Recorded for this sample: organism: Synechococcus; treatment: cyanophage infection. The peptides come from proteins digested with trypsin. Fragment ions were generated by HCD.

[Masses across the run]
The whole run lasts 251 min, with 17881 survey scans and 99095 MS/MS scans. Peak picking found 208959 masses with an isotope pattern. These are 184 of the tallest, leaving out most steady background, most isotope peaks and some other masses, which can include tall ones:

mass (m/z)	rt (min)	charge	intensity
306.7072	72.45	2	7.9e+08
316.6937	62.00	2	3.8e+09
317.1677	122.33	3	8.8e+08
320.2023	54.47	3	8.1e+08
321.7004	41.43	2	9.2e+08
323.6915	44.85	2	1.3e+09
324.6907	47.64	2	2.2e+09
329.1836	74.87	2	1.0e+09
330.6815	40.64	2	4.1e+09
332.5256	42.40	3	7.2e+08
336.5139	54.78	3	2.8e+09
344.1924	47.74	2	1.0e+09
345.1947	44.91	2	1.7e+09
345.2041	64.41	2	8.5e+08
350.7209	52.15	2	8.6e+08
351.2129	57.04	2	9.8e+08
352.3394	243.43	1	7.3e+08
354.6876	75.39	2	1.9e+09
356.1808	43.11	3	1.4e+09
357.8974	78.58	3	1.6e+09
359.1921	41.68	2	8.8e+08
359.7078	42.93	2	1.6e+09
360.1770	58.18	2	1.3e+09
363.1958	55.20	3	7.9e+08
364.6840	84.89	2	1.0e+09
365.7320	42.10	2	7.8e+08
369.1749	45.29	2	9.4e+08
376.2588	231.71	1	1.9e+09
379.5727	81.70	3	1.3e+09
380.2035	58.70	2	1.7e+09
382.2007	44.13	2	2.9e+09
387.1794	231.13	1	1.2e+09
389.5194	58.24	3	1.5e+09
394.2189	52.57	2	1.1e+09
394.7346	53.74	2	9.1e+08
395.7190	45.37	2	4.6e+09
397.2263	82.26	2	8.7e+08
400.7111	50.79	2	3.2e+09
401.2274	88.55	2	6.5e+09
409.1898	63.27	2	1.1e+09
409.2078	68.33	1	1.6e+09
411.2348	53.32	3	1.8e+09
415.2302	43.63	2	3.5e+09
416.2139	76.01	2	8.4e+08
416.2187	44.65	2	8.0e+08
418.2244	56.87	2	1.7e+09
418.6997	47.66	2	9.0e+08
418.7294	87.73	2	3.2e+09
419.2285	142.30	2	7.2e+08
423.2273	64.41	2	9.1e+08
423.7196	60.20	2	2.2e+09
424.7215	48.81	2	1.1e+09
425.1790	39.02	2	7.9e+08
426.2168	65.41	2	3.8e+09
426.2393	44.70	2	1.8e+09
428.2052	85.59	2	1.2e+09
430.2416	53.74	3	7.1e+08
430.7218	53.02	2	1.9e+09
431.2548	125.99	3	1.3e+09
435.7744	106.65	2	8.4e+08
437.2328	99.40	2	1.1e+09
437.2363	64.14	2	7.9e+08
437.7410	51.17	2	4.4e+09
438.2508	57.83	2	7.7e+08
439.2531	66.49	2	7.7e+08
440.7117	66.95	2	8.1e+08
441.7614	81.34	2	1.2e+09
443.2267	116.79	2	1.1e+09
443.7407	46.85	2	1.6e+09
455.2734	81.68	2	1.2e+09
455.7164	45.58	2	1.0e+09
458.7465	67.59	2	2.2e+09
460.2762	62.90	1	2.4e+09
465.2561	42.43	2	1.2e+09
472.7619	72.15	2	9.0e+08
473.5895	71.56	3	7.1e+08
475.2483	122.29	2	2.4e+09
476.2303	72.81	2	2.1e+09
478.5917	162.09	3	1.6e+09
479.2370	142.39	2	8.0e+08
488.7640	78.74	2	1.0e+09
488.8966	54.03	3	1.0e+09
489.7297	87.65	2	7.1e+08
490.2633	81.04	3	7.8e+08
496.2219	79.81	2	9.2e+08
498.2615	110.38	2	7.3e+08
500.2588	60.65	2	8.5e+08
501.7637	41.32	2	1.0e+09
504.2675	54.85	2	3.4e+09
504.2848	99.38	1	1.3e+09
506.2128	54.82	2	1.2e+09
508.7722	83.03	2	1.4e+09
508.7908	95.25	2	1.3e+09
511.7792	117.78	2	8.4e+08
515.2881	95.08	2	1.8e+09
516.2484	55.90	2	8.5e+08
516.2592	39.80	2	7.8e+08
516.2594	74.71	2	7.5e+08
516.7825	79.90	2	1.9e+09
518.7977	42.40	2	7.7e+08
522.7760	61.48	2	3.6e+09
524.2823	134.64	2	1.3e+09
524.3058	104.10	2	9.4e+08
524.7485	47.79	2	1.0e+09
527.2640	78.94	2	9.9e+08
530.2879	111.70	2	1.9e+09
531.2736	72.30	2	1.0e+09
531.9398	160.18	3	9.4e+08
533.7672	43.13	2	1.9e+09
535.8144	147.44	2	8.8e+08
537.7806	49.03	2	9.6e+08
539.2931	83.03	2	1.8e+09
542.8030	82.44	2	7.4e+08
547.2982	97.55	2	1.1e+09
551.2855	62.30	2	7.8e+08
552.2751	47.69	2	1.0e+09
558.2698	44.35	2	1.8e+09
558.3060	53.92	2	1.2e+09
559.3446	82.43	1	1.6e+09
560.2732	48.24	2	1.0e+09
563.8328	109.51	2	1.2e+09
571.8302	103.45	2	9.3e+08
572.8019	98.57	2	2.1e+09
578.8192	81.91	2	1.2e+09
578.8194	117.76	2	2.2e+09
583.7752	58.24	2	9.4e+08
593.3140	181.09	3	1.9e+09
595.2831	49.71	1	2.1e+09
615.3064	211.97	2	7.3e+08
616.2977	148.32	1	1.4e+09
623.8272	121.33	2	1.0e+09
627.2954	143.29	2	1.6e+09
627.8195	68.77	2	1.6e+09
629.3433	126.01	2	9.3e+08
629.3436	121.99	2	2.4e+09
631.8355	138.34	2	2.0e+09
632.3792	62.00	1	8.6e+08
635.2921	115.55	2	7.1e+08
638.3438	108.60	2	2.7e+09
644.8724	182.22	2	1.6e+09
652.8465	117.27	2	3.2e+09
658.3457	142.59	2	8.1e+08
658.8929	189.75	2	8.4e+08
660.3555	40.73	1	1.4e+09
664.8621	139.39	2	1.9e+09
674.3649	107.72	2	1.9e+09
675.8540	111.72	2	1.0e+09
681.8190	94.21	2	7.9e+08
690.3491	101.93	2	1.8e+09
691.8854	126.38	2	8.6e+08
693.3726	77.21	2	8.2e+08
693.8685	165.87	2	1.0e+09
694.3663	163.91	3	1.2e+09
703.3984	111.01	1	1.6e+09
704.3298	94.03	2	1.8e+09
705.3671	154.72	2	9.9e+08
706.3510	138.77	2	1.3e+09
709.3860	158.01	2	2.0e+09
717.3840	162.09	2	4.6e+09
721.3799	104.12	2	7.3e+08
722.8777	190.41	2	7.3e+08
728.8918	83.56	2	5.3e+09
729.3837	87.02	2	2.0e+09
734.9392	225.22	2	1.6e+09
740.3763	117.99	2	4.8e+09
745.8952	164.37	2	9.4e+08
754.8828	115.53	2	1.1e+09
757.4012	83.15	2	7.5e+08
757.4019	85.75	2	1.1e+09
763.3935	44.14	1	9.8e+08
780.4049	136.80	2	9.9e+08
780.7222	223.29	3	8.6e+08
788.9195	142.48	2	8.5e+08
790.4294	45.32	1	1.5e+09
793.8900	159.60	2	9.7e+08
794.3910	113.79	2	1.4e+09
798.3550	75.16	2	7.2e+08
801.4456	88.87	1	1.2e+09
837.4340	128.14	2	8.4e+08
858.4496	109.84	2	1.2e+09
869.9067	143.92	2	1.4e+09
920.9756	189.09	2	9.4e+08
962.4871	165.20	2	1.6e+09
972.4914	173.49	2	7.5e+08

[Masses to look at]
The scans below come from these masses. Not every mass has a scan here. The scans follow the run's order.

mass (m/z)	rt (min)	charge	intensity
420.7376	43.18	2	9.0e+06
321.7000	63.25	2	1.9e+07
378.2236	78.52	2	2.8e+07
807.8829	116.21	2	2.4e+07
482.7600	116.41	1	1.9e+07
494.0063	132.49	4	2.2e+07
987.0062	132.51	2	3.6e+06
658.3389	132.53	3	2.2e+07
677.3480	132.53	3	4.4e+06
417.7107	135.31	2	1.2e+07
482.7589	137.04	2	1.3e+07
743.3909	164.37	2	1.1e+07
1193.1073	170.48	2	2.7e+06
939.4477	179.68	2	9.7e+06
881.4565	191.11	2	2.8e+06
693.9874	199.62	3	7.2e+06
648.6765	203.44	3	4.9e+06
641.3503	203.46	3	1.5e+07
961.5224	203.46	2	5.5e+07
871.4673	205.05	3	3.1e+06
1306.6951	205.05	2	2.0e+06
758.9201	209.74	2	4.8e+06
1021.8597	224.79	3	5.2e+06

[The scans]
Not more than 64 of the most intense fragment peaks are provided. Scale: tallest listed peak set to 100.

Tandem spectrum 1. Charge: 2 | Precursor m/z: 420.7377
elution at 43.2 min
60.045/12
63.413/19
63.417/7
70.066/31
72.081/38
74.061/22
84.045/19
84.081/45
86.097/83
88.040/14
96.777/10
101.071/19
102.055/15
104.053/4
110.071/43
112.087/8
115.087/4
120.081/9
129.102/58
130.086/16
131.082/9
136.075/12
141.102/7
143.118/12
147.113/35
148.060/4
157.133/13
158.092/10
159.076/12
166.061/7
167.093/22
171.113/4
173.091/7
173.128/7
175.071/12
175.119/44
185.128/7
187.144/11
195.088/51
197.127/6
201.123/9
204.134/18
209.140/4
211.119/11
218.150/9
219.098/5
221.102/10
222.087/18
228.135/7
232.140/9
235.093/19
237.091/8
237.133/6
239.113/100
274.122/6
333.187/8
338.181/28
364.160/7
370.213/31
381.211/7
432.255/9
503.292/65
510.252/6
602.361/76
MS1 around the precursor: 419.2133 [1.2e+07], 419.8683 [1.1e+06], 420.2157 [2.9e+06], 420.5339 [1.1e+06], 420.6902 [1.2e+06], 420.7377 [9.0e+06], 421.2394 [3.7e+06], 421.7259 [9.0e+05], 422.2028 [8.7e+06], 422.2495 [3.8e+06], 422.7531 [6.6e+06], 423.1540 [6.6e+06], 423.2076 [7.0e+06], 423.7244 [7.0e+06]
Likeliest peptide: THVAVTGR
ID confidence: almost certain
Peak annotations: 72.08 [immonium V], 74.06 [a1], 110.07 [immonium H], 112.09 [immonium R-NH3], 131.08 [internal-TG-CO], 143.12 [internal-VA-CO], 158.09 [y1-NH3], 159.08 [internal-TG], 171.11 [internal-VA], 173.13 [internal-VT-CO], 175.12 [y1], 201.12 [internal-VT], 209.14 [internal-HV-CO], 211.12 [a2], 221.10 [b2-H2O], 232.14 [y2], 237.13 [internal-HV], 239.11 [b2], 333.19 [y3], 338.18 [b3], 370.21 [y7 2+], 432.26 [y4], 503.29 [y5], 602.36 [y6]

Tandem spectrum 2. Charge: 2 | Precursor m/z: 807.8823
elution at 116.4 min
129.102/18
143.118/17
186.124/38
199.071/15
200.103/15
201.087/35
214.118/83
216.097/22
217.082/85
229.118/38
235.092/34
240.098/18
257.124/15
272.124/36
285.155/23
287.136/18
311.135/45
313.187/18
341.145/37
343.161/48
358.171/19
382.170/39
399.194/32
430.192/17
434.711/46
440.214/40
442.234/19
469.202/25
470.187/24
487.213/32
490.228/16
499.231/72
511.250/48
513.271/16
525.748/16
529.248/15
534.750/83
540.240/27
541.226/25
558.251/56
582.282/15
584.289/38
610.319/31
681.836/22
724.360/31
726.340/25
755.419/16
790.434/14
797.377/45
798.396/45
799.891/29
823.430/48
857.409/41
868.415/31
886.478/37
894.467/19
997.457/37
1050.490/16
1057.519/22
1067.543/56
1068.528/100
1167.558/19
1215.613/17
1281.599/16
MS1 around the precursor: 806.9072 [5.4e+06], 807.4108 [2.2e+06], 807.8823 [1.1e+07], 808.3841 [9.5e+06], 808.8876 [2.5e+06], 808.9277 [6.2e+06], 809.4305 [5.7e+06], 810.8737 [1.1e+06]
Likeliest peptide: QSAAEAPAAAEAVNVES
ID confidence: almost certain
Peak annotations: 199.07 [b2-NH3], 214.12 [internal-AAA], 216.10 [b2], 217.08 [y2-H2O], 235.09 [y2], 272.12 [internal-AAE], 285.16 [internal-AVN], 287.14 [b3], 313.19 [internal-VNV], 341.15 [b4-NH3], 343.16 [internal-NVE], 358.17 [b4], 430.19 [y4-H2O], 440.21 [internal-PAAAE], 469.20 [b5-H2O], 470.19 [b5-NH3], 487.21 [b5], 511.25 [internal-PAAAEA], 540.24 [b6-H2O], 541.23 [b6-NH3], 558.25 [b6], 726.34 [b8], 797.38 [b9], 868.42 [b10], 997.46 [b11], 1050.49 [b12-H2O], 1057.52 [y11], 1167.56 [b13], 1281.60 [b14]

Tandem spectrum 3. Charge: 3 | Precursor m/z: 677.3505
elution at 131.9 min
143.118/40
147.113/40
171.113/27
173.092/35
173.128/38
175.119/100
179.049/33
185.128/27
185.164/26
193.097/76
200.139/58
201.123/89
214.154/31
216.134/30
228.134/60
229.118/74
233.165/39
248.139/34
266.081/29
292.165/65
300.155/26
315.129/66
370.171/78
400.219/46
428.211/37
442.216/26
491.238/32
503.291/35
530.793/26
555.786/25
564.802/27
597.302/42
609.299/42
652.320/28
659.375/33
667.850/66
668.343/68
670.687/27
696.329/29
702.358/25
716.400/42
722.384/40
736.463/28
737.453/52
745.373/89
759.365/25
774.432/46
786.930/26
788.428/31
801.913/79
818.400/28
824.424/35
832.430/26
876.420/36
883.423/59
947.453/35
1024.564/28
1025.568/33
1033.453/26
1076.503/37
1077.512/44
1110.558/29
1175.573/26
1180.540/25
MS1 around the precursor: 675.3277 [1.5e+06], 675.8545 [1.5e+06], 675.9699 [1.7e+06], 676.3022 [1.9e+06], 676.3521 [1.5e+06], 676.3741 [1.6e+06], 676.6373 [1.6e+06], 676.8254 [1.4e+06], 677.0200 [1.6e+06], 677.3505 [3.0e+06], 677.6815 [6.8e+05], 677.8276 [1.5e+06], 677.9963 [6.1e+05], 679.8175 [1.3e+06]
Likeliest peptide: AGADIISVQVEAC[Carbamidomethyl]PH[Carbamidomethyl]LHR
ID confidence: less likely
Alternatives: AGADIISVQVEAC[Carbamidomethyl]PHLH[Carbamidomethyl]R (less likely)
Localization is not certain.
Peak annotations, taking the likeliest candidate: 175.12 [y1], 300.16 [internal-ADI], 315.13 [b4], 400.22 [a5], 428.21 [b5], 652.32 [y10 2+], 716.40 [y5], 745.37 [y12 2+], 801.91 [y13 2+], 876.42 [y6], 947.45 [y7], 1076.50 [y8], 1077.51 [y8 isotope], 1175.57 [y9]

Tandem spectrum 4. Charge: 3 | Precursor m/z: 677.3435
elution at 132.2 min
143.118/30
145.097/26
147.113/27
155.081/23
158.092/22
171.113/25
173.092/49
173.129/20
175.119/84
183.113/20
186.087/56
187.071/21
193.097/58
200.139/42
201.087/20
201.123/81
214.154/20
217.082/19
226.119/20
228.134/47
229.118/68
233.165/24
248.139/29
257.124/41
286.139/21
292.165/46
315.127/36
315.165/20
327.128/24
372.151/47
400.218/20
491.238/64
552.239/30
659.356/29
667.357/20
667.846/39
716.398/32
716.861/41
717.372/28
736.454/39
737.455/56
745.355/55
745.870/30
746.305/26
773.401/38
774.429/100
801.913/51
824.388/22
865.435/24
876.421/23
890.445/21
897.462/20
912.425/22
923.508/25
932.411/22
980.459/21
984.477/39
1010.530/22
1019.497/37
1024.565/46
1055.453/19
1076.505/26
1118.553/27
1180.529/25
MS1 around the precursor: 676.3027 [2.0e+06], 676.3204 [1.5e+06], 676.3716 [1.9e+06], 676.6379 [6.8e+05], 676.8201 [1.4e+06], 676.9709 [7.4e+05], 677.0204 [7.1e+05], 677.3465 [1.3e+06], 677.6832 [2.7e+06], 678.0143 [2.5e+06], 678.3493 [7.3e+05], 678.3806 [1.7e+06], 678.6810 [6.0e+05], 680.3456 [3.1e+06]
Likeliest peptide: [Carbamidomethyl]-AGADIISVQVEAC[Carbamidomethyl]PHLHR
ID confidence: more likely than not
Peak annotations: 158.09 [a2], 175.12 [y1], 186.09 [b2], 257.12 [b3], 372.15 [b4], 716.86 [y12 2+], 773.40 [y13 2+], 890.45 [y7], 1118.55 [y9]

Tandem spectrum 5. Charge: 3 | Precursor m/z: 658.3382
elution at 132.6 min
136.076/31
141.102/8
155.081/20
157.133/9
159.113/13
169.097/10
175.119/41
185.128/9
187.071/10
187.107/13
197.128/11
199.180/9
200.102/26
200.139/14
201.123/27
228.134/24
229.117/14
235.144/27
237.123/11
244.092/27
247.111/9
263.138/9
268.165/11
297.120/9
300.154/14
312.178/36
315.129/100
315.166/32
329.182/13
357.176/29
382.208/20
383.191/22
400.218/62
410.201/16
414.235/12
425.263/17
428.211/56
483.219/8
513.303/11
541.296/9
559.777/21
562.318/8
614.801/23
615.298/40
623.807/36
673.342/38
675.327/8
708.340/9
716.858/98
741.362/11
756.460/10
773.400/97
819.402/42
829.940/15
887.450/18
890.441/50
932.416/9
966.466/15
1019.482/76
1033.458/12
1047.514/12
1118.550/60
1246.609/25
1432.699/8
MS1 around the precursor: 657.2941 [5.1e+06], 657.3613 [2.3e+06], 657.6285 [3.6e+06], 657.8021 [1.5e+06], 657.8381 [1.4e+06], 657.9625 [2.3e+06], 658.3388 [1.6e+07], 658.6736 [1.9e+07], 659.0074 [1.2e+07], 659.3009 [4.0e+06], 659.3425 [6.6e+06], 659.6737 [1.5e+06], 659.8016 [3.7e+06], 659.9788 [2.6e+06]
Likeliest peptide: AGADIISVQVEAC[Carbamidomethyl]PHLHR
ID confidence: almost certain
Peak annotations: 159.11 [internal-SV-CO], 169.10 [internal-SV-H2O], 175.12 [y1], 187.07 [internal-AD], 187.11 [internal-SV], 200.10 [b3], 200.14 [internal-VQ-CO], 201.12 [internal-IS], 228.13 [internal-VQ], 229.12 [internal-DI], 244.09 [internal-GAD], 297.12 [b4-H2O], 300.15 [internal-ADI], 312.18 [y2], 315.13 [b4], 315.17 [internal-SVQ], 357.18 [internal-QVE], 400.22 [a5], 410.20 [y6 2+], 414.24 [internal-SVQV], 425.26 [y3], 428.21 [b5], 513.30 [a6], 541.30 [b6], 559.78 [y9 2+], 562.32 [y4], 614.80 [y10-H2O 2+], 615.30 [y10-NH3 2+], 623.81 [y10 2+], 673.34 [y11 2+], 708.34 [y12-NH3 2+], 716.86 [y12 2+], 773.40 [y13 2+], 819.40 [y6], 829.94 [y14 2+], 887.45 [y15 2+], 890.44 [y7], 1019.48 [y8], 1118.55 [y9], 1246.61 [y10], 1432.70 [y12]

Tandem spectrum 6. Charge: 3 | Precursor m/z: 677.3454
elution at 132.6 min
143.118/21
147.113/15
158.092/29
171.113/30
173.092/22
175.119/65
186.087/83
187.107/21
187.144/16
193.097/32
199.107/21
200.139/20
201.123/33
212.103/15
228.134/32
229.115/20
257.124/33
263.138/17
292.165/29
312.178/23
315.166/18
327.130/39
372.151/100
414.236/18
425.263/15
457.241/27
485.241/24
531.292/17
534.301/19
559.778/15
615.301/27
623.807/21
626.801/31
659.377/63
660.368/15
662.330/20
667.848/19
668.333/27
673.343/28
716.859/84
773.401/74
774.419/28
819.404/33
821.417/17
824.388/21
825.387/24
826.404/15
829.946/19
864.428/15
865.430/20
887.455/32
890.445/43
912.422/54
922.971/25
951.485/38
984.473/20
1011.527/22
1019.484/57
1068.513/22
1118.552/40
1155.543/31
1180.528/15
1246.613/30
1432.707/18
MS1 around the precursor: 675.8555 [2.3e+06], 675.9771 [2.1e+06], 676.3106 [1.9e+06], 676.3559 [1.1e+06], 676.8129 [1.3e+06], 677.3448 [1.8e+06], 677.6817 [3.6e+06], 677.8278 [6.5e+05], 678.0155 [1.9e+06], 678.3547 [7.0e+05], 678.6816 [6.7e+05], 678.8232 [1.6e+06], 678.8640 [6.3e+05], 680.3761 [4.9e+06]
Compared with scan 5, this peptide measures about 57.02 Da heavier. Recurring here: scan 5's y10, y10 2+, y11 2+, y12, y12 2+, y13 2+, y14 2+ and y15 2+. Moved by the same mass: scan 5's b3 to 257.12, b4 to 372.15, b5 to 485.24.
Likeliest peptide: [Carbamidomethyl]-AGADIISVQVEAC[Carbamidomethyl]PHLHR
ID confidence: highly likely
Peak annotations: 158.09 [a2], 175.12 [y1], 186.09 [b2], 187.11 [internal-SV], 200.14 [internal-VQ-CO], 201.12 [internal-IS], 228.13 [internal-VQ], 257.12 [b3], 312.18 [y2], 315.17 [internal-SVQ], 372.15 [b4], 414.24 [internal-SVQV], 425.26 [y3], 457.24 [a5], 485.24 [b5], 559.78 [y9 2+], 615.30 [y10-NH3 2+], 623.81 [y10 2+], 659.38 [y5], 673.34 [y11 2+], 716.86 [y12 2+], 773.40 [y13 2+], 819.40 [y6], 829.95 [y14 2+], 887.46 [y15 2+], 890.45 [y7], 922.97 [y16 2+], 951.49 [y17 2+], 1019.48 [y8], 1118.55 [y9], 1246.61 [y10], 1432.71 [y12]

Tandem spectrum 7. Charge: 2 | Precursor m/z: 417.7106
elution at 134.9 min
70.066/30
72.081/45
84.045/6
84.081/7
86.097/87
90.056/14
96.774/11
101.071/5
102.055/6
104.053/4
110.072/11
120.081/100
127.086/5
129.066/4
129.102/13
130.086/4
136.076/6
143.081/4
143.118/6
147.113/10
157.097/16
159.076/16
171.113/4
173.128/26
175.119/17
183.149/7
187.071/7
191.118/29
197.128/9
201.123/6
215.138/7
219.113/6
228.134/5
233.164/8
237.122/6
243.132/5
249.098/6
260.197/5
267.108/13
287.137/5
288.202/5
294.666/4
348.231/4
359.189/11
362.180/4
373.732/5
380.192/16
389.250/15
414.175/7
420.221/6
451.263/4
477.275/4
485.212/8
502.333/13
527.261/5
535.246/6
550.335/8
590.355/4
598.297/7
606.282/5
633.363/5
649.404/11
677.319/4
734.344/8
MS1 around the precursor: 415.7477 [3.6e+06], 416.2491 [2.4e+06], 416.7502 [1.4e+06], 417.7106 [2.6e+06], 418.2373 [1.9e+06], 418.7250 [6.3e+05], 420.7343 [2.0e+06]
Likeliest peptide: no confident match

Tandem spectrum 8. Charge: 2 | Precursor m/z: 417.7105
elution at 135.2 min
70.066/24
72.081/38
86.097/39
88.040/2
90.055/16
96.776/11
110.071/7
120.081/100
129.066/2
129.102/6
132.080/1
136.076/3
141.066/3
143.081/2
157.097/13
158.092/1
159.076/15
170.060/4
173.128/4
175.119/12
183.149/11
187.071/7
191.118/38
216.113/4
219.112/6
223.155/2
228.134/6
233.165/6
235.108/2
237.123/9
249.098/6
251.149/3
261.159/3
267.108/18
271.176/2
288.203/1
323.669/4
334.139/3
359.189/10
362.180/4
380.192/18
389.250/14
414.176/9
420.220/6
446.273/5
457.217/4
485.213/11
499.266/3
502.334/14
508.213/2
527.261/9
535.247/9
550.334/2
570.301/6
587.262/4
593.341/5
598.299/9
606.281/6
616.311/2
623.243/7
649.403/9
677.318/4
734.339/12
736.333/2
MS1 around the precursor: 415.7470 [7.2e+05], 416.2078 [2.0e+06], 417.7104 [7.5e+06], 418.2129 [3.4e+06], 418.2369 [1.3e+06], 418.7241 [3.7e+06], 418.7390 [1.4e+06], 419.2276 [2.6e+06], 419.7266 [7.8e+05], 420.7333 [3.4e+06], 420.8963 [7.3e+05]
Likeliest peptide: unknown

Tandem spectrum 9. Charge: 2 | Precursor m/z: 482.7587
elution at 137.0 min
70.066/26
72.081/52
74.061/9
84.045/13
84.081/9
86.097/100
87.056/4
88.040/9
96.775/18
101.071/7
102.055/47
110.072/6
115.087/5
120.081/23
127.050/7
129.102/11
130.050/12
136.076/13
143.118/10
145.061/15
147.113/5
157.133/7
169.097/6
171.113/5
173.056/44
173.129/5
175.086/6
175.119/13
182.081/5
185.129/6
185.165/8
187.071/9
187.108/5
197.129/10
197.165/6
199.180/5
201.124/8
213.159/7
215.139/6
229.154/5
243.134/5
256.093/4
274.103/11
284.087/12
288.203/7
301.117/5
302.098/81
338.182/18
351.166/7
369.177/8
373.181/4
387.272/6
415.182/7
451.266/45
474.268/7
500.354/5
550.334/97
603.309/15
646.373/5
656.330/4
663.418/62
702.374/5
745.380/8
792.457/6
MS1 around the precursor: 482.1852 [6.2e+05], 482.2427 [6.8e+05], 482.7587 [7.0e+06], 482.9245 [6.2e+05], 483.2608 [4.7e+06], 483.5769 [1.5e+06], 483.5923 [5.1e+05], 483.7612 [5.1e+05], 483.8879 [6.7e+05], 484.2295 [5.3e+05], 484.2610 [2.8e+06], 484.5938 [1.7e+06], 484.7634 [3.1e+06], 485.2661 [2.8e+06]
Likeliest peptide: DGELVLYR
ID confidence: almost certain
Peak annotations: 72.08 [immonium V], 84.05 [immonium E-H2O], 86.10 [immonium L/I], 88.04 [a1], 102.06 [immonium E], 136.08 [immonium Y], 145.06 [a2], 173.06 [b2], 175.12 [y1], 185.17 [internal-LV-CO], 187.07 [internal-GE], 213.16 [internal-LV], 215.14 [internal-EL-CO], 243.13 [internal-EL], 274.10 [a3], 284.09 [b3-H2O], 302.10 [b3], 338.18 [y2], 415.18 [b4], 451.27 [y3], 550.33 [y4], 663.42 [y5], 792.46 [y6]

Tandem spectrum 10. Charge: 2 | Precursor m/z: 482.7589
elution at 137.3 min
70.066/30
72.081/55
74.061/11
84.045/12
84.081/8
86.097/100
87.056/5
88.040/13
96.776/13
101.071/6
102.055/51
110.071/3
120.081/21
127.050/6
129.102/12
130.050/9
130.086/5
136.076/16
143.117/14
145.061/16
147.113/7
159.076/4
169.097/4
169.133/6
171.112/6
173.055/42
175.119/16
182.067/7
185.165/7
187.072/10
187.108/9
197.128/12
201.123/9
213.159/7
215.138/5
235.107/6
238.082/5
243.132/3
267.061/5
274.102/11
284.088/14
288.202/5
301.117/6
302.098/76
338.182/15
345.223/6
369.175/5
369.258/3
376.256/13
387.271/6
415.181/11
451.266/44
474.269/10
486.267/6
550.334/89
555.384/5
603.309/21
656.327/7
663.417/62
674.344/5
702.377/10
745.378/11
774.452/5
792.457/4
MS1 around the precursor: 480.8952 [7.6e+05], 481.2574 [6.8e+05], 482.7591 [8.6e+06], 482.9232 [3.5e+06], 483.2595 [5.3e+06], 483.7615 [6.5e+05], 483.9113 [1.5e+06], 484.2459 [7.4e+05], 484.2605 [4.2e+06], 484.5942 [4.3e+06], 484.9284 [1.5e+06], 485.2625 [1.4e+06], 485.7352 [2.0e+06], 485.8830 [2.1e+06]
The same precursor as scan 9 and at about the same time. The peaks in common include that scan's b3, b4, y1, y2, y3, y4, y5 and y6.
Likeliest peptide: DGELVLYR
ID confidence: almost certain
Peak annotations: 72.08 [immonium V], 84.05 [immonium E-H2O], 86.10 [immonium L/I], 88.04 [a1], 102.06 [immonium E], 136.08 [immonium Y], 145.06 [a2], 159.08 [internal-GE-CO], 173.06 [b2], 175.12 [y1], 185.17 [internal-LV-CO], 187.07 [internal-GE], 213.16 [internal-LV], 215.14 [internal-EL-CO], 243.13 [internal-EL], 274.10 [a3], 284.09 [b3-H2O], 302.10 [b3], 338.18 [y2], 415.18 [b4], 451.27 [y3], 550.33 [y4], 663.42 [y5], 774.45 [y6-H2O], 792.46 [y6]

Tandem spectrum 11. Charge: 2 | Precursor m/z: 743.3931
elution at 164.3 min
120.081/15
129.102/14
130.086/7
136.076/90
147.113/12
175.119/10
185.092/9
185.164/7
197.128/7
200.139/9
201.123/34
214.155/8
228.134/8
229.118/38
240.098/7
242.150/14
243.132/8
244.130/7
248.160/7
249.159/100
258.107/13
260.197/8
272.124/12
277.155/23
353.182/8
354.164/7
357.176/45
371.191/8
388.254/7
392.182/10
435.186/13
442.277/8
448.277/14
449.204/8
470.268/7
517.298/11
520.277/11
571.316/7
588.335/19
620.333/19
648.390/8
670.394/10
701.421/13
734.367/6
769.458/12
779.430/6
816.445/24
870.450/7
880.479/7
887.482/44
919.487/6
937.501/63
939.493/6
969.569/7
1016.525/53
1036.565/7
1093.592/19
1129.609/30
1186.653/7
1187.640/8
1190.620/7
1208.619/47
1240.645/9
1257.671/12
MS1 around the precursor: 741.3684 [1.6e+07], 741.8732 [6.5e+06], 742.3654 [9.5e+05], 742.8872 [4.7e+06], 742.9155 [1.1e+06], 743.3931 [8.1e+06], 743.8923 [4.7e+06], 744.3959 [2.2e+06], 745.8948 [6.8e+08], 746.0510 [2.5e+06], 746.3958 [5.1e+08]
Likeliest peptide: VEQLEADLAEQLK
ID confidence: almost certain
Peak annotations: 129.10 [y1-H2O], 130.09 [y1-NH3], 147.11 [y1], 201.12 [a2], 229.12 [b2], 260.20 [y2], 353.18 [internal-EQL-H2O], 357.18 [b3], 371.19 [internal-EQL], 388.25 [y3], 517.30 [y4], 588.34 [y5], 620.33 [y11-H2O 2+], 701.42 [y6], 816.45 [y7], 870.45 [y8-NH3], 887.48 [y8], 1016.53 [y9], 1129.61 [y10], 1240.65 [y11-NH3], 1257.67 [y11]

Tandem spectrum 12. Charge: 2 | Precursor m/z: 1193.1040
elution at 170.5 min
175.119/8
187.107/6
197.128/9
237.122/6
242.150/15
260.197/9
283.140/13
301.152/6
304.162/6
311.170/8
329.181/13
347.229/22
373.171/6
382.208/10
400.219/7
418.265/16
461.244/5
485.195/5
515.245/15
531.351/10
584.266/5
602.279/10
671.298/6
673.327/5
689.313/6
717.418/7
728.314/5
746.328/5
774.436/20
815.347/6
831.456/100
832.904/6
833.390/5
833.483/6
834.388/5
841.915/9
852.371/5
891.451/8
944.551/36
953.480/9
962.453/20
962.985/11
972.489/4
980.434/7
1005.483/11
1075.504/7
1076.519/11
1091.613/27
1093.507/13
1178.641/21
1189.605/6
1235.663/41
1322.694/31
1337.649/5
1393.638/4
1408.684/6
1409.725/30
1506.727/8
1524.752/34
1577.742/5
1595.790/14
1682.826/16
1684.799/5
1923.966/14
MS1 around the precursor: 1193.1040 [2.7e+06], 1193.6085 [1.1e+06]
Likeliest peptide: AFSRAAVSADSSGSFIGGGELASLK
ID confidence: almost certain
Peak annotations: 187.11 [internal-VS], 242.15 [internal-AAV], 260.20 [y2], 329.18 [internal-AAVS], 347.23 [y3], 373.17 [internal-VSAD], 418.27 [y4], 531.35 [y5], 717.42 [y7], 774.44 [y8], 831.46 [y9], 832.90 [y18-H2O 2+], 841.92 [y18 2+], 891.45 [y19 2+], 953.48 [y21-H2O 2+], 1091.61 [y11], 1178.64 [y12], 1235.66 [y13], 1322.69 [y14], 1409.73 [y15], 1524.75 [y16], 1595.79 [y17], 1682.83 [y18], 1923.97 [y21]

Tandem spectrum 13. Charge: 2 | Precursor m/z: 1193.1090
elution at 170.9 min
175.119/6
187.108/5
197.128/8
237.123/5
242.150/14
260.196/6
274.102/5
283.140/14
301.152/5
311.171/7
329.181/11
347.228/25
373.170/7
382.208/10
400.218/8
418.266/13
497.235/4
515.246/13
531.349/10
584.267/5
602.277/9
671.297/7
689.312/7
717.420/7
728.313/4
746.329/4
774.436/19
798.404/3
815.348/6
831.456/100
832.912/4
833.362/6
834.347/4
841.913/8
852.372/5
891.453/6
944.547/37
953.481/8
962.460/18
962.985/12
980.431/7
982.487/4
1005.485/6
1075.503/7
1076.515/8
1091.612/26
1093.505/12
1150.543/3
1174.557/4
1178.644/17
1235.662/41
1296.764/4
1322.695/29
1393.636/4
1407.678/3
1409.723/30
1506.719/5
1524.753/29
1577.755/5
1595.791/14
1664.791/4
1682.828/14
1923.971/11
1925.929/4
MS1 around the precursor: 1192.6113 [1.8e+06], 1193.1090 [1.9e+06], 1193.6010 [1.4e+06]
The same precursor as scan 12 and at about the same time. Recurring here: scan 12's y14, y15, y16, y17, y18, y18 2+, y19 2+ and y21.
Likeliest peptide: AFSRAAVSADSSGSFIGGGELASLK
ID confidence: almost certain
Peak annotations: 187.11 [internal-VS], 242.15 [internal-AAV], 260.20 [y2], 274.10 [internal-SAD], 329.18 [internal-AAVS], 347.23 [y3], 373.17 [internal-VSAD], 418.27 [y4], 531.35 [y5], 717.42 [y7], 774.44 [y8], 798.40 [y17 2+], 831.46 [y9], 832.91 [y18-H2O 2+], 841.91 [y18 2+], 891.45 [y19 2+], 944.55 [y10], 953.48 [y21-H2O 2+], 1091.61 [y11], 1150.54 [b12], 1178.64 [y12], 1235.66 [y13], 1322.70 [y14], 1409.72 [y15], 1524.75 [y16], 1595.79 [y17], 1682.83 [y18], 1923.97 [y21]

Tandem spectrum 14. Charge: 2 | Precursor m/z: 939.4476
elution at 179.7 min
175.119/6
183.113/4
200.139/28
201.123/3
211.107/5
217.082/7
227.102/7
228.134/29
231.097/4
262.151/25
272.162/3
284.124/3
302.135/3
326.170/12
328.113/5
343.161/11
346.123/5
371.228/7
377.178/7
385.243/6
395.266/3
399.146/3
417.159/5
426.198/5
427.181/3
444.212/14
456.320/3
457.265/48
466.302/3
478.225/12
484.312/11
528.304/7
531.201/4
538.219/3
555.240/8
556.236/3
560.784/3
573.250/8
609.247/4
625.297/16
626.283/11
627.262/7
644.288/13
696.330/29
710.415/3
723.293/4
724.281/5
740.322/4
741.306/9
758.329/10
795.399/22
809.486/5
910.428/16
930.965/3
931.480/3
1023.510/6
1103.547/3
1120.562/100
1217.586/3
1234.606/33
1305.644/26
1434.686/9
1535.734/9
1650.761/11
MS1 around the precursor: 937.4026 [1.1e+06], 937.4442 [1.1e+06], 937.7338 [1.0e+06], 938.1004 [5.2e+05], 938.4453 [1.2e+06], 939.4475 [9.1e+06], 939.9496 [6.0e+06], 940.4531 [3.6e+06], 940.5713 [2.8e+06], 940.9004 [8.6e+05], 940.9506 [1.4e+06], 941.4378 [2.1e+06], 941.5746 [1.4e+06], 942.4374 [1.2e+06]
Likeliest peptide: NLDTEANPLDVAFTDSR
ID confidence: almost certain
Peak annotations: 175.12 [y1], 200.14 [a2], 211.11 [b2-NH3], 217.08 [internal-DT], 228.13 [b2], 231.10 [internal-TE], 262.15 [y2], 284.12 [internal-TEA-H2O], 302.14 [internal-TEA], 326.17 [internal-PLD], 328.11 [internal-DTE-H2O], 343.16 [b3], 346.12 [internal-DTE], 377.18 [y3], 417.16 [internal-DTEA], 426.20 [b4-H2O], 427.18 [b4-NH3], 444.21 [b4], 478.23 [y4], 555.24 [b5-H2O], 560.78 [y10 2+], 573.25 [b5], 625.30 [y5], 626.28 [b6-H2O], 627.26 [b6-NH3], 644.29 [b6], 696.33 [y6], 740.32 [b7-H2O], 741.31 [b7-NH3], 758.33 [b7], 795.40 [y7], 910.43 [y8], 1023.51 [y9], 1120.56 [y10], 1217.59 [y11-NH3], 1234.61 [y11], 1305.64 [y12], 1434.69 [y13], 1535.73 [y14], 1650.76 [y15]

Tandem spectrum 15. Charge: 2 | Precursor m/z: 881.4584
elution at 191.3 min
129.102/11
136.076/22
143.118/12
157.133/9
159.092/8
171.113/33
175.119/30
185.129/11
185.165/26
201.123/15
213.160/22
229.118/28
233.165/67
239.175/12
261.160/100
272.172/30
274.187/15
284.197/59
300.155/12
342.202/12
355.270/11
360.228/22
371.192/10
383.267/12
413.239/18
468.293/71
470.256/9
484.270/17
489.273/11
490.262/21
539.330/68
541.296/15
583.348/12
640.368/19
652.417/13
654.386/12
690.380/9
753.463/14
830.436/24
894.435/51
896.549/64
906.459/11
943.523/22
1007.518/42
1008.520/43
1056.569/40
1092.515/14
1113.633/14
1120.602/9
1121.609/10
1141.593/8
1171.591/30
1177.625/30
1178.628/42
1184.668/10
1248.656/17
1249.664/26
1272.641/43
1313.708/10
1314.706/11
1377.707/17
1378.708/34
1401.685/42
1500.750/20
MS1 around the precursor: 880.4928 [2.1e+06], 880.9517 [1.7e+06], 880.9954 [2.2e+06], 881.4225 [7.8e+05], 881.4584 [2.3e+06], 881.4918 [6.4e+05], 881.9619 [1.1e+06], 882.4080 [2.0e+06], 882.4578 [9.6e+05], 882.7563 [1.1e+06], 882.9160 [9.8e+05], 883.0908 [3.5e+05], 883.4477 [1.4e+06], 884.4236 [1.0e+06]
Likeliest peptide: FLVETDC[Carbamidomethyl]PFLAPVPR via the M+1 peak
ID confidence: almost certain
Peak annotations: 157.13 [internal-LA-CO], 175.12 [y1], 185.13 [internal-LA], 185.17 [internal-LV-CO], 201.12 [internal-VE-CO], 213.16 [internal-LV], 229.12 [internal-VE], 233.17 [a2], 261.16 [b2], 272.17 [y2], 342.20 [internal-LVE], 360.23 [b3], 468.29 [y4], 489.27 [b4], 539.33 [y5], 652.42 [y6], 1056.57 [y9], 1171.59 [y10], 1272.64 [y11], 1401.69 [y12], 1500.75 [y13]

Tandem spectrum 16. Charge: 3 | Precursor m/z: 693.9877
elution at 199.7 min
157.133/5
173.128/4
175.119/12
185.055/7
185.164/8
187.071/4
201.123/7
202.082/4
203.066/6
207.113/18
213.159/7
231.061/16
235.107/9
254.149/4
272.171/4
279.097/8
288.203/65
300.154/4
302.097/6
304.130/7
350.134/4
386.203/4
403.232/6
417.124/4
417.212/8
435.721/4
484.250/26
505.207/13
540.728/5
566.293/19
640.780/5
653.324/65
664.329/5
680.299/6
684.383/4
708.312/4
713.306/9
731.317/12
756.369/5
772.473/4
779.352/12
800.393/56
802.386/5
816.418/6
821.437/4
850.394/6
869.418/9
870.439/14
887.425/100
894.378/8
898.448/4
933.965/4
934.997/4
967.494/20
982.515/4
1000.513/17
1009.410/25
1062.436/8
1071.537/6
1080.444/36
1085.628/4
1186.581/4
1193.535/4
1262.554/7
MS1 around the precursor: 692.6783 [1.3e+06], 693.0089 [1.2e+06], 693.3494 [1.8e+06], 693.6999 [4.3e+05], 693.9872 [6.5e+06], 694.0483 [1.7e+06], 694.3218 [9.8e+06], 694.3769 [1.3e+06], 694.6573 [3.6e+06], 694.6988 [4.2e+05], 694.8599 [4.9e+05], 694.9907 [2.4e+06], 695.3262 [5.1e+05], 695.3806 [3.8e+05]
Likeliest peptide: DDADKSVYDALSFSYDLR
ID confidence: almost certain
Peak annotations: 173.13 [internal-LS-CO], 175.12 [y1], 187.07 [internal-DA], 201.12 [internal-LS], 203.07 [a2], 207.11 [internal-SF-CO], 231.06 [b2], 235.11 [internal-SF], 279.10 [internal-YD], 288.20 [y2], 300.15 [internal-DAL], 302.10 [b3], 350.13 [internal-YDA], 386.20 [y3-NH3], 403.23 [y3], 417.12 [b4], 505.21 [b9 2+], 540.73 [b10 2+], 566.29 [y4], 640.78 [b12 2+], 653.32 [y5], 713.31 [b7-H2O], 731.32 [b7], 800.39 [y6], 869.42 [y7-H2O], 887.43 [y7], 894.38 [b8], 1000.51 [y8], 1009.41 [b9], 1062.44 [b10-H2O], 1071.54 [y9], 1080.44 [b10], 1186.58 [y10], 1193.54 [b11], 1262.55 [b12-H2O]

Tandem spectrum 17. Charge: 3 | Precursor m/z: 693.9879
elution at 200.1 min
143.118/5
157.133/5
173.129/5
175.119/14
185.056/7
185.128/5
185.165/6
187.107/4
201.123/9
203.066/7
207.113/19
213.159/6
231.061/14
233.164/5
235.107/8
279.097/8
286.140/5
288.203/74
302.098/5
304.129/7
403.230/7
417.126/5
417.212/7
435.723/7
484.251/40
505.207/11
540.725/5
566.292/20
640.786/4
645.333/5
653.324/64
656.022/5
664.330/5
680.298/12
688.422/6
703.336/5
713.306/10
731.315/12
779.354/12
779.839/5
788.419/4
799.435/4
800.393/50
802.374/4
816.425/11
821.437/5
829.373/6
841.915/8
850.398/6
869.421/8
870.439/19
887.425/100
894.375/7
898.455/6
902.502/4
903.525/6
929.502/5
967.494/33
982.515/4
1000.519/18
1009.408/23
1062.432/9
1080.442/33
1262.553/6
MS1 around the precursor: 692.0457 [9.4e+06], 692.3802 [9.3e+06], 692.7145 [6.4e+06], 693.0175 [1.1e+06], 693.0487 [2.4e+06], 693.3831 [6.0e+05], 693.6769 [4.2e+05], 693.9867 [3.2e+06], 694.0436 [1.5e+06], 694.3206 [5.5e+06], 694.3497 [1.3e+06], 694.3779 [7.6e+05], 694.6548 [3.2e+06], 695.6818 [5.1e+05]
The same precursor as scan 16 and at about the same time. Shared peaks include scan 16's y1, y2, y3, y4, y5, y6, y7 and y8.
Likeliest peptide: DDADKSVYDALSFSYDLR
ID confidence: almost certain
Peak annotations: 157.13 [internal-AL-CO], 173.13 [internal-LS-CO], 175.12 [y1], 185.13 [internal-AL], 187.11 [internal-SV], 201.12 [internal-LS], 203.07 [a2], 207.11 [internal-SF-CO], 231.06 [b2], 235.11 [internal-SF], 279.10 [internal-YD], 288.20 [y2], 302.10 [b3], 403.23 [y3], 417.13 [b4], 505.21 [b9 2+], 540.73 [b10 2+], 566.29 [y4], 640.79 [b12 2+], 653.32 [y5], 713.31 [b7-H2O], 731.32 [b7], 800.39 [y6], 869.42 [y7-H2O], 887.43 [y7], 894.38 [b8], 1000.52 [y8], 1009.41 [b9], 1062.43 [b10-H2O], 1080.44 [b10], 1262.55 [b12-H2O]

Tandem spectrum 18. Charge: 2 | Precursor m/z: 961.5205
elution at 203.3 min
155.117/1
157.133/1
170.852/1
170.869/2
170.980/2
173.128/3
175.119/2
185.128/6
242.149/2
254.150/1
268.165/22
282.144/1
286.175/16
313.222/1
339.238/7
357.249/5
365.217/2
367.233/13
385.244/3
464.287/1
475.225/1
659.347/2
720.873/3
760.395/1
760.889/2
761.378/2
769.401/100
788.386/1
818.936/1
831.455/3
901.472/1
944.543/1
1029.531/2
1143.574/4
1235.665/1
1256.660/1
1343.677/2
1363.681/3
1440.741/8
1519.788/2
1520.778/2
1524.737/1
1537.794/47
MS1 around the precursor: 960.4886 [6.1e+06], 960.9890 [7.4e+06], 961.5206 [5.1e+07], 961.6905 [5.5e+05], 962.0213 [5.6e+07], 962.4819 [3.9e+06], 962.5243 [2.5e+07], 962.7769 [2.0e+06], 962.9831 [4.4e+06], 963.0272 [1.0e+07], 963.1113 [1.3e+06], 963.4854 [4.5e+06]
Likeliest peptide: IATVPPSLNGALEALNADR
ID confidence: almost certain
Peak annotations: 157.13 [a2], 175.12 [y1], 185.13 [b2], 268.17 [b3-H2O], 282.14 [internal-PPS], 286.18 [b3], 357.25 [a4], 367.23 [b4-H2O], 385.24 [b4], 464.29 [b5-H2O], 475.23 [y4], 659.35 [y6], 720.87 [y14 2+], 760.40 [y15-H2O 2+], 760.89 [y15-NH3 2+], 769.40 [y15 2+], 788.39 [y7], 818.94 [y16 2+], 901.47 [y8], 1029.53 [y10], 1143.57 [y11], 1256.66 [y12], 1343.68 [y13], 1440.74 [y14], 1519.79 [y15-H2O], 1520.78 [y15-NH3], 1537.79 [y15]
Probable co-eluting peptide: AAVSADSSGSFIGGGELASLK, charge 2, m/z 962.49; its peaks: 242.15 [b3], 831.46 [y9], 944.54 [y10], 1235.67 [y13]

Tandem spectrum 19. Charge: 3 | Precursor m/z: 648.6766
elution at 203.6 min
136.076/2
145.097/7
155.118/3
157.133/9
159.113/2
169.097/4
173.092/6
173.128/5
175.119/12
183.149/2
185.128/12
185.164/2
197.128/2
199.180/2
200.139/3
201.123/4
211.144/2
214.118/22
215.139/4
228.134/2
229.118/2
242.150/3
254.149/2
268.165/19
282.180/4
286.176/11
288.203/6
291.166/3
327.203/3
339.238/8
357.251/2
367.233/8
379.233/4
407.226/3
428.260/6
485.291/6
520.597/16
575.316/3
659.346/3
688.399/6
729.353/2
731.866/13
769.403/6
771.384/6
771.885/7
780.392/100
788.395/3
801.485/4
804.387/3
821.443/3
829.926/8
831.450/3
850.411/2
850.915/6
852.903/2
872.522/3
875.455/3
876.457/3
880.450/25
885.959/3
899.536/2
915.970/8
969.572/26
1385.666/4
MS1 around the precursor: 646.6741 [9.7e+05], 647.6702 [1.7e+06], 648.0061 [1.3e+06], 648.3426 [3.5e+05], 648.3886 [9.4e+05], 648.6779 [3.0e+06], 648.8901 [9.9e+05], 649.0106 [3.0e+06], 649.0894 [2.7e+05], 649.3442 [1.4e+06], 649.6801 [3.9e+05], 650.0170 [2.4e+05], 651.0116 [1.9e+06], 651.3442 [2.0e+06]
Likeliest peptide: IATVPPSLNGALEALNADR with a sodium ion in place of a proton (+21.982 Da); the site is not settled
ID confidence: about even
Peak annotations: 145.10 [internal-AT-CO], 157.13 [a2], 173.09 [internal-AT], 173.13 [internal-TV-CO], 175.12 [y1], 185.13 [b2], 197.13 [internal-VP], 200.14 [internal-LN-CO], 201.12 [internal-TV], 228.13 [internal-LN], 242.15 [internal-GAL], 268.17 [b3-H2O], 286.18 [b3], 367.23 [b4-H2O], 659.35 [y6], 731.87 [y14 2+], 771.38 [y15-H2O 2+], 771.89 [y15-NH3 2+], 780.39 [y15 2+], 829.93 [y16 2+], 880.45 [y17 2+], 915.97 [y18 2+]

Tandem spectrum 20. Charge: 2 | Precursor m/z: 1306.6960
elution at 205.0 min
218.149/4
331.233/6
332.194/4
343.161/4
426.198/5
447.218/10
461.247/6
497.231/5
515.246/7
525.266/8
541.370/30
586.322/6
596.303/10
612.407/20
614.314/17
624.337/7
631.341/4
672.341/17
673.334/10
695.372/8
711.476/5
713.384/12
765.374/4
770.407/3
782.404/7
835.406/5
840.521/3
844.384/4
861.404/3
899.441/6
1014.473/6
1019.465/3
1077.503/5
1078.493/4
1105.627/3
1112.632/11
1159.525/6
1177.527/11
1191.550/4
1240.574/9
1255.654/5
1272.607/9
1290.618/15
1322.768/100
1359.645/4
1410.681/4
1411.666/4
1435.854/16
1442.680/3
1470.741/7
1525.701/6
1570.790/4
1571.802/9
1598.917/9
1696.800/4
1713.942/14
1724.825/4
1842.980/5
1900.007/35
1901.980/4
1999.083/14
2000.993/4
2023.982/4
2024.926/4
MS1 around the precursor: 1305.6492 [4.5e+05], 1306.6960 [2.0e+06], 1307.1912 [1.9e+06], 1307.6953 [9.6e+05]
Likeliest peptide: ASLGGEVVGEDYLPLGNTEVAPIIAK
ID confidence: almost certain
Peak annotations: 218.15 [y2], 331.23 [y3], 343.16 [internal-GGEV], 497.23 [b6-H2O], 515.25 [b6], 541.37 [y5], 586.32 [a7], 596.30 [b7-H2O], 612.41 [y6], 614.31 [b7], 695.37 [b8-H2O], 711.48 [y7], 713.38 [b8], 770.41 [b9], 840.52 [y8], 899.44 [b10], 1014.47 [b11], 1112.63 [y11], 1159.53 [b12-H2O], 1177.53 [b12], 1272.61 [b13-H2O], 1290.62 [b13], 1322.77 [y13], 1435.85 [y14], 1598.92 [y15], 1713.94 [y16], 1842.98 [y17], 1900.01 [y18], 1999.08 [y19], 2000.99 [b20]

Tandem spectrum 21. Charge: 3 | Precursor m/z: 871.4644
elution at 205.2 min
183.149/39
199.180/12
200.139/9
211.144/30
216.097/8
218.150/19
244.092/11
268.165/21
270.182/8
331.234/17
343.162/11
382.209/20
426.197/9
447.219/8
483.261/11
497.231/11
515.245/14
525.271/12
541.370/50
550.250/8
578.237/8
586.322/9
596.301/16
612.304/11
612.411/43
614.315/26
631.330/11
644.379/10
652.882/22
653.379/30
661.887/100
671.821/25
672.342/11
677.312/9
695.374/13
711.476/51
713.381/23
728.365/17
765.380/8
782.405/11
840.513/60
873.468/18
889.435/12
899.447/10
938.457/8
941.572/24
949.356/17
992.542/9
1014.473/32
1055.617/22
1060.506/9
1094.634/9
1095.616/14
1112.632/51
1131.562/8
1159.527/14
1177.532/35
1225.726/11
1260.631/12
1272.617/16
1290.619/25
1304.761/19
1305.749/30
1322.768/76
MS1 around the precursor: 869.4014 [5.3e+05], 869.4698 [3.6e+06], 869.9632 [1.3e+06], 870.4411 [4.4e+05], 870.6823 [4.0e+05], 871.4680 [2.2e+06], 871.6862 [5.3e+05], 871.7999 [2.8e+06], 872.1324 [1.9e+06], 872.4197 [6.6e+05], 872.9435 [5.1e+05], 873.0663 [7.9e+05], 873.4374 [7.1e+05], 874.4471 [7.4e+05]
Same neutral mass as scan 20, at another charge and at about the same time. Recurring here: scan 20's y2, y3, y5, y6, y7, y8, y11 and y13.
Likeliest peptide: ASLGGEVVGEDYLPLGNTEVAPIIAK
ID confidence: almost certain
Peak annotations: 183.15 [internal-LP-CO], 200.14 [y2-H2O], 211.14 [internal-LP], 216.10 [internal-NT], 218.15 [y2], 244.09 [internal-GGE], 268.17 [internal-PLG], 331.23 [y3], 343.16 [internal-GGEV], 382.21 [internal-PLGN], 497.23 [b6-H2O], 515.25 [b6], 541.37 [y5], 586.32 [a7], 596.30 [b7-H2O], 612.41 [y6], 614.32 [b7], 652.88 [y13-H2O 2+], 653.38 [y13-NH3 2+], 661.89 [y13 2+], 695.37 [b8-H2O], 711.48 [y7], 713.38 [b8], 840.51 [y8], 899.45 [b10], 941.57 [y9], 1014.47 [b11], 1055.62 [y10], 1112.63 [y11], 1159.53 [b12-H2O], 1177.53 [b12], 1225.73 [y12], 1272.62 [b13-H2O], 1290.62 [b13], 1304.76 [y13-H2O], 1305.75 [y13-NH3], 1322.77 [y13]

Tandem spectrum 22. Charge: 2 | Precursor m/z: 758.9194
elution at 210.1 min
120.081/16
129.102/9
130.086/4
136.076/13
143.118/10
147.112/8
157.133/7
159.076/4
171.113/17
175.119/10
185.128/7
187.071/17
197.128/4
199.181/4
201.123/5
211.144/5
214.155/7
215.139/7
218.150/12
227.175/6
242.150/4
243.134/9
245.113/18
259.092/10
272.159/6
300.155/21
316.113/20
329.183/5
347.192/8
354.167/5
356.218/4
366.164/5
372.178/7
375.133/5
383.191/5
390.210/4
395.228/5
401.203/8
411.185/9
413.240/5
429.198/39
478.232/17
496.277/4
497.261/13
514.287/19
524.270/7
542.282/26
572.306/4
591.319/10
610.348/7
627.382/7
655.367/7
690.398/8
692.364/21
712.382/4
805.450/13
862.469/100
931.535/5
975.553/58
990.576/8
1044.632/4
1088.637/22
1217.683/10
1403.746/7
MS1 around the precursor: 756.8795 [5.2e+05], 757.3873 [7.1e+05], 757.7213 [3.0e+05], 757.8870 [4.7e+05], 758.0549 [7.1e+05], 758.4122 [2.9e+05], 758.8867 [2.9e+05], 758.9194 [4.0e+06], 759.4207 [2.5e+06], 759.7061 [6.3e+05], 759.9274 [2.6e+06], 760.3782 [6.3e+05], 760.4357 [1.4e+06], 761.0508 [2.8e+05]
Likeliest peptide: unknown

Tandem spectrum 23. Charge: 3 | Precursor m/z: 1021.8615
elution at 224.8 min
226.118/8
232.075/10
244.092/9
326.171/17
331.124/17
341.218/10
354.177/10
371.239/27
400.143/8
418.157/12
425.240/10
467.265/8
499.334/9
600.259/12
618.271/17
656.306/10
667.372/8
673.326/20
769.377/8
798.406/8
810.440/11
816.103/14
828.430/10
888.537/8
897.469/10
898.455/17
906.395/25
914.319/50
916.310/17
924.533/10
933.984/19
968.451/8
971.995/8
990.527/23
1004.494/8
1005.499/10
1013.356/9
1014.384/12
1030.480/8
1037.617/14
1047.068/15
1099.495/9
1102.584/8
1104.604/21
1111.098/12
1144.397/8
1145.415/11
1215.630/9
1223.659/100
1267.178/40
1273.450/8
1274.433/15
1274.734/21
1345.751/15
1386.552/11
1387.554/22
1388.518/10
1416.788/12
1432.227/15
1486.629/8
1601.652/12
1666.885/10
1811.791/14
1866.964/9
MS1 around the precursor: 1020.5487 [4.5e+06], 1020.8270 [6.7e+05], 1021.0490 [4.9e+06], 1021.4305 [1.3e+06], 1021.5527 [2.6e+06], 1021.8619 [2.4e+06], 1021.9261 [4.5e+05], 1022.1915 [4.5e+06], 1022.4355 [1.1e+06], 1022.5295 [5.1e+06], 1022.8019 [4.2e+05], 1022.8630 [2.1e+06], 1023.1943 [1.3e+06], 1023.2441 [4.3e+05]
Likeliest peptide: SISDQSPQQLLAESYAAGITDEFLKPVR
ID confidence: almost certain
Peak annotations: 226.12 [internal-PQ], 244.09 [internal-DQ], 331.12 [internal-SDQ], 354.18 [internal-PQQ], 371.24 [y3], 418.16 [internal-SDQS], 467.27 [internal-PQQL], 499.33 [y4], 600.26 [b6-H2O], 618.27 [b6], 888.54 [y7], 898.46 [y16 2+], 933.98 [y17 2+], 990.53 [y18 2+], 1047.07 [y19 2+], 1102.58 [y20-NH3 2+], 1104.60 [y9], 1111.10 [y20 2+], 1223.66 [y22 2+], 1267.18 [y23 2+], 1345.75 [y12], 1416.79 [y13], 1432.23 [y26 2+], 1666.89 [y15], 1866.96 [y17]

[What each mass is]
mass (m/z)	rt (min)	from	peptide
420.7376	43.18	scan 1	THVAVTGR
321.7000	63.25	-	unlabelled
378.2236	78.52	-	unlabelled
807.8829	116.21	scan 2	QSAAEAPAAAEAVNVES
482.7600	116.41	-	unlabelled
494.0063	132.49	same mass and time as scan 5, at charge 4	AGADIISVQVEAC[Carbamidomethyl]PHLHR
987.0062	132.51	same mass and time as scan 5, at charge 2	AGADIISVQVEAC[Carbamidomethyl]PHLHR
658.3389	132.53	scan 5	AGADIISVQVEAC[Carbamidomethyl]PHLHR
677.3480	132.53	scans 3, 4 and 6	[Carbamidomethyl]-AGADIISVQVEAC[Carbamidomethyl]PHLHR
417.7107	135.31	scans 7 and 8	unlabelled
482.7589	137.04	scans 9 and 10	DGELVLYR
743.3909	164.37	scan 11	VEQLEADLAEQLK
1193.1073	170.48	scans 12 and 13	AFSRAAVSADSSGSFIGGGELASLK
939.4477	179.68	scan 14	NLDTEANPLDVAFTDSR
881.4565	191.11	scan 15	FLVETDC[Carbamidomethyl]PFLAPVPR via the M+1 peak
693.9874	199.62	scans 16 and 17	DDADKSVYDALSFSYDLR
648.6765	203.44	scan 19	IATVPPSLNGALEALNADR with a sodium ion in place of a proton (+21.982 Da) (unlocalised) (only a guess)
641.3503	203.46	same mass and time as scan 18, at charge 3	IATVPPSLNGALEALNADR
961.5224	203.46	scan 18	IATVPPSLNGALEALNADR
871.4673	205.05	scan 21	ASLGGEVVGEDYLPLGNTEVAPIIAK
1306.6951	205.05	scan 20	ASLGGEVVGEDYLPLGNTEVAPIIAK
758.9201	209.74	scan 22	unlabelled
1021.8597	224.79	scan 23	SISDQSPQQLLAESYAAGITDEFLKPVR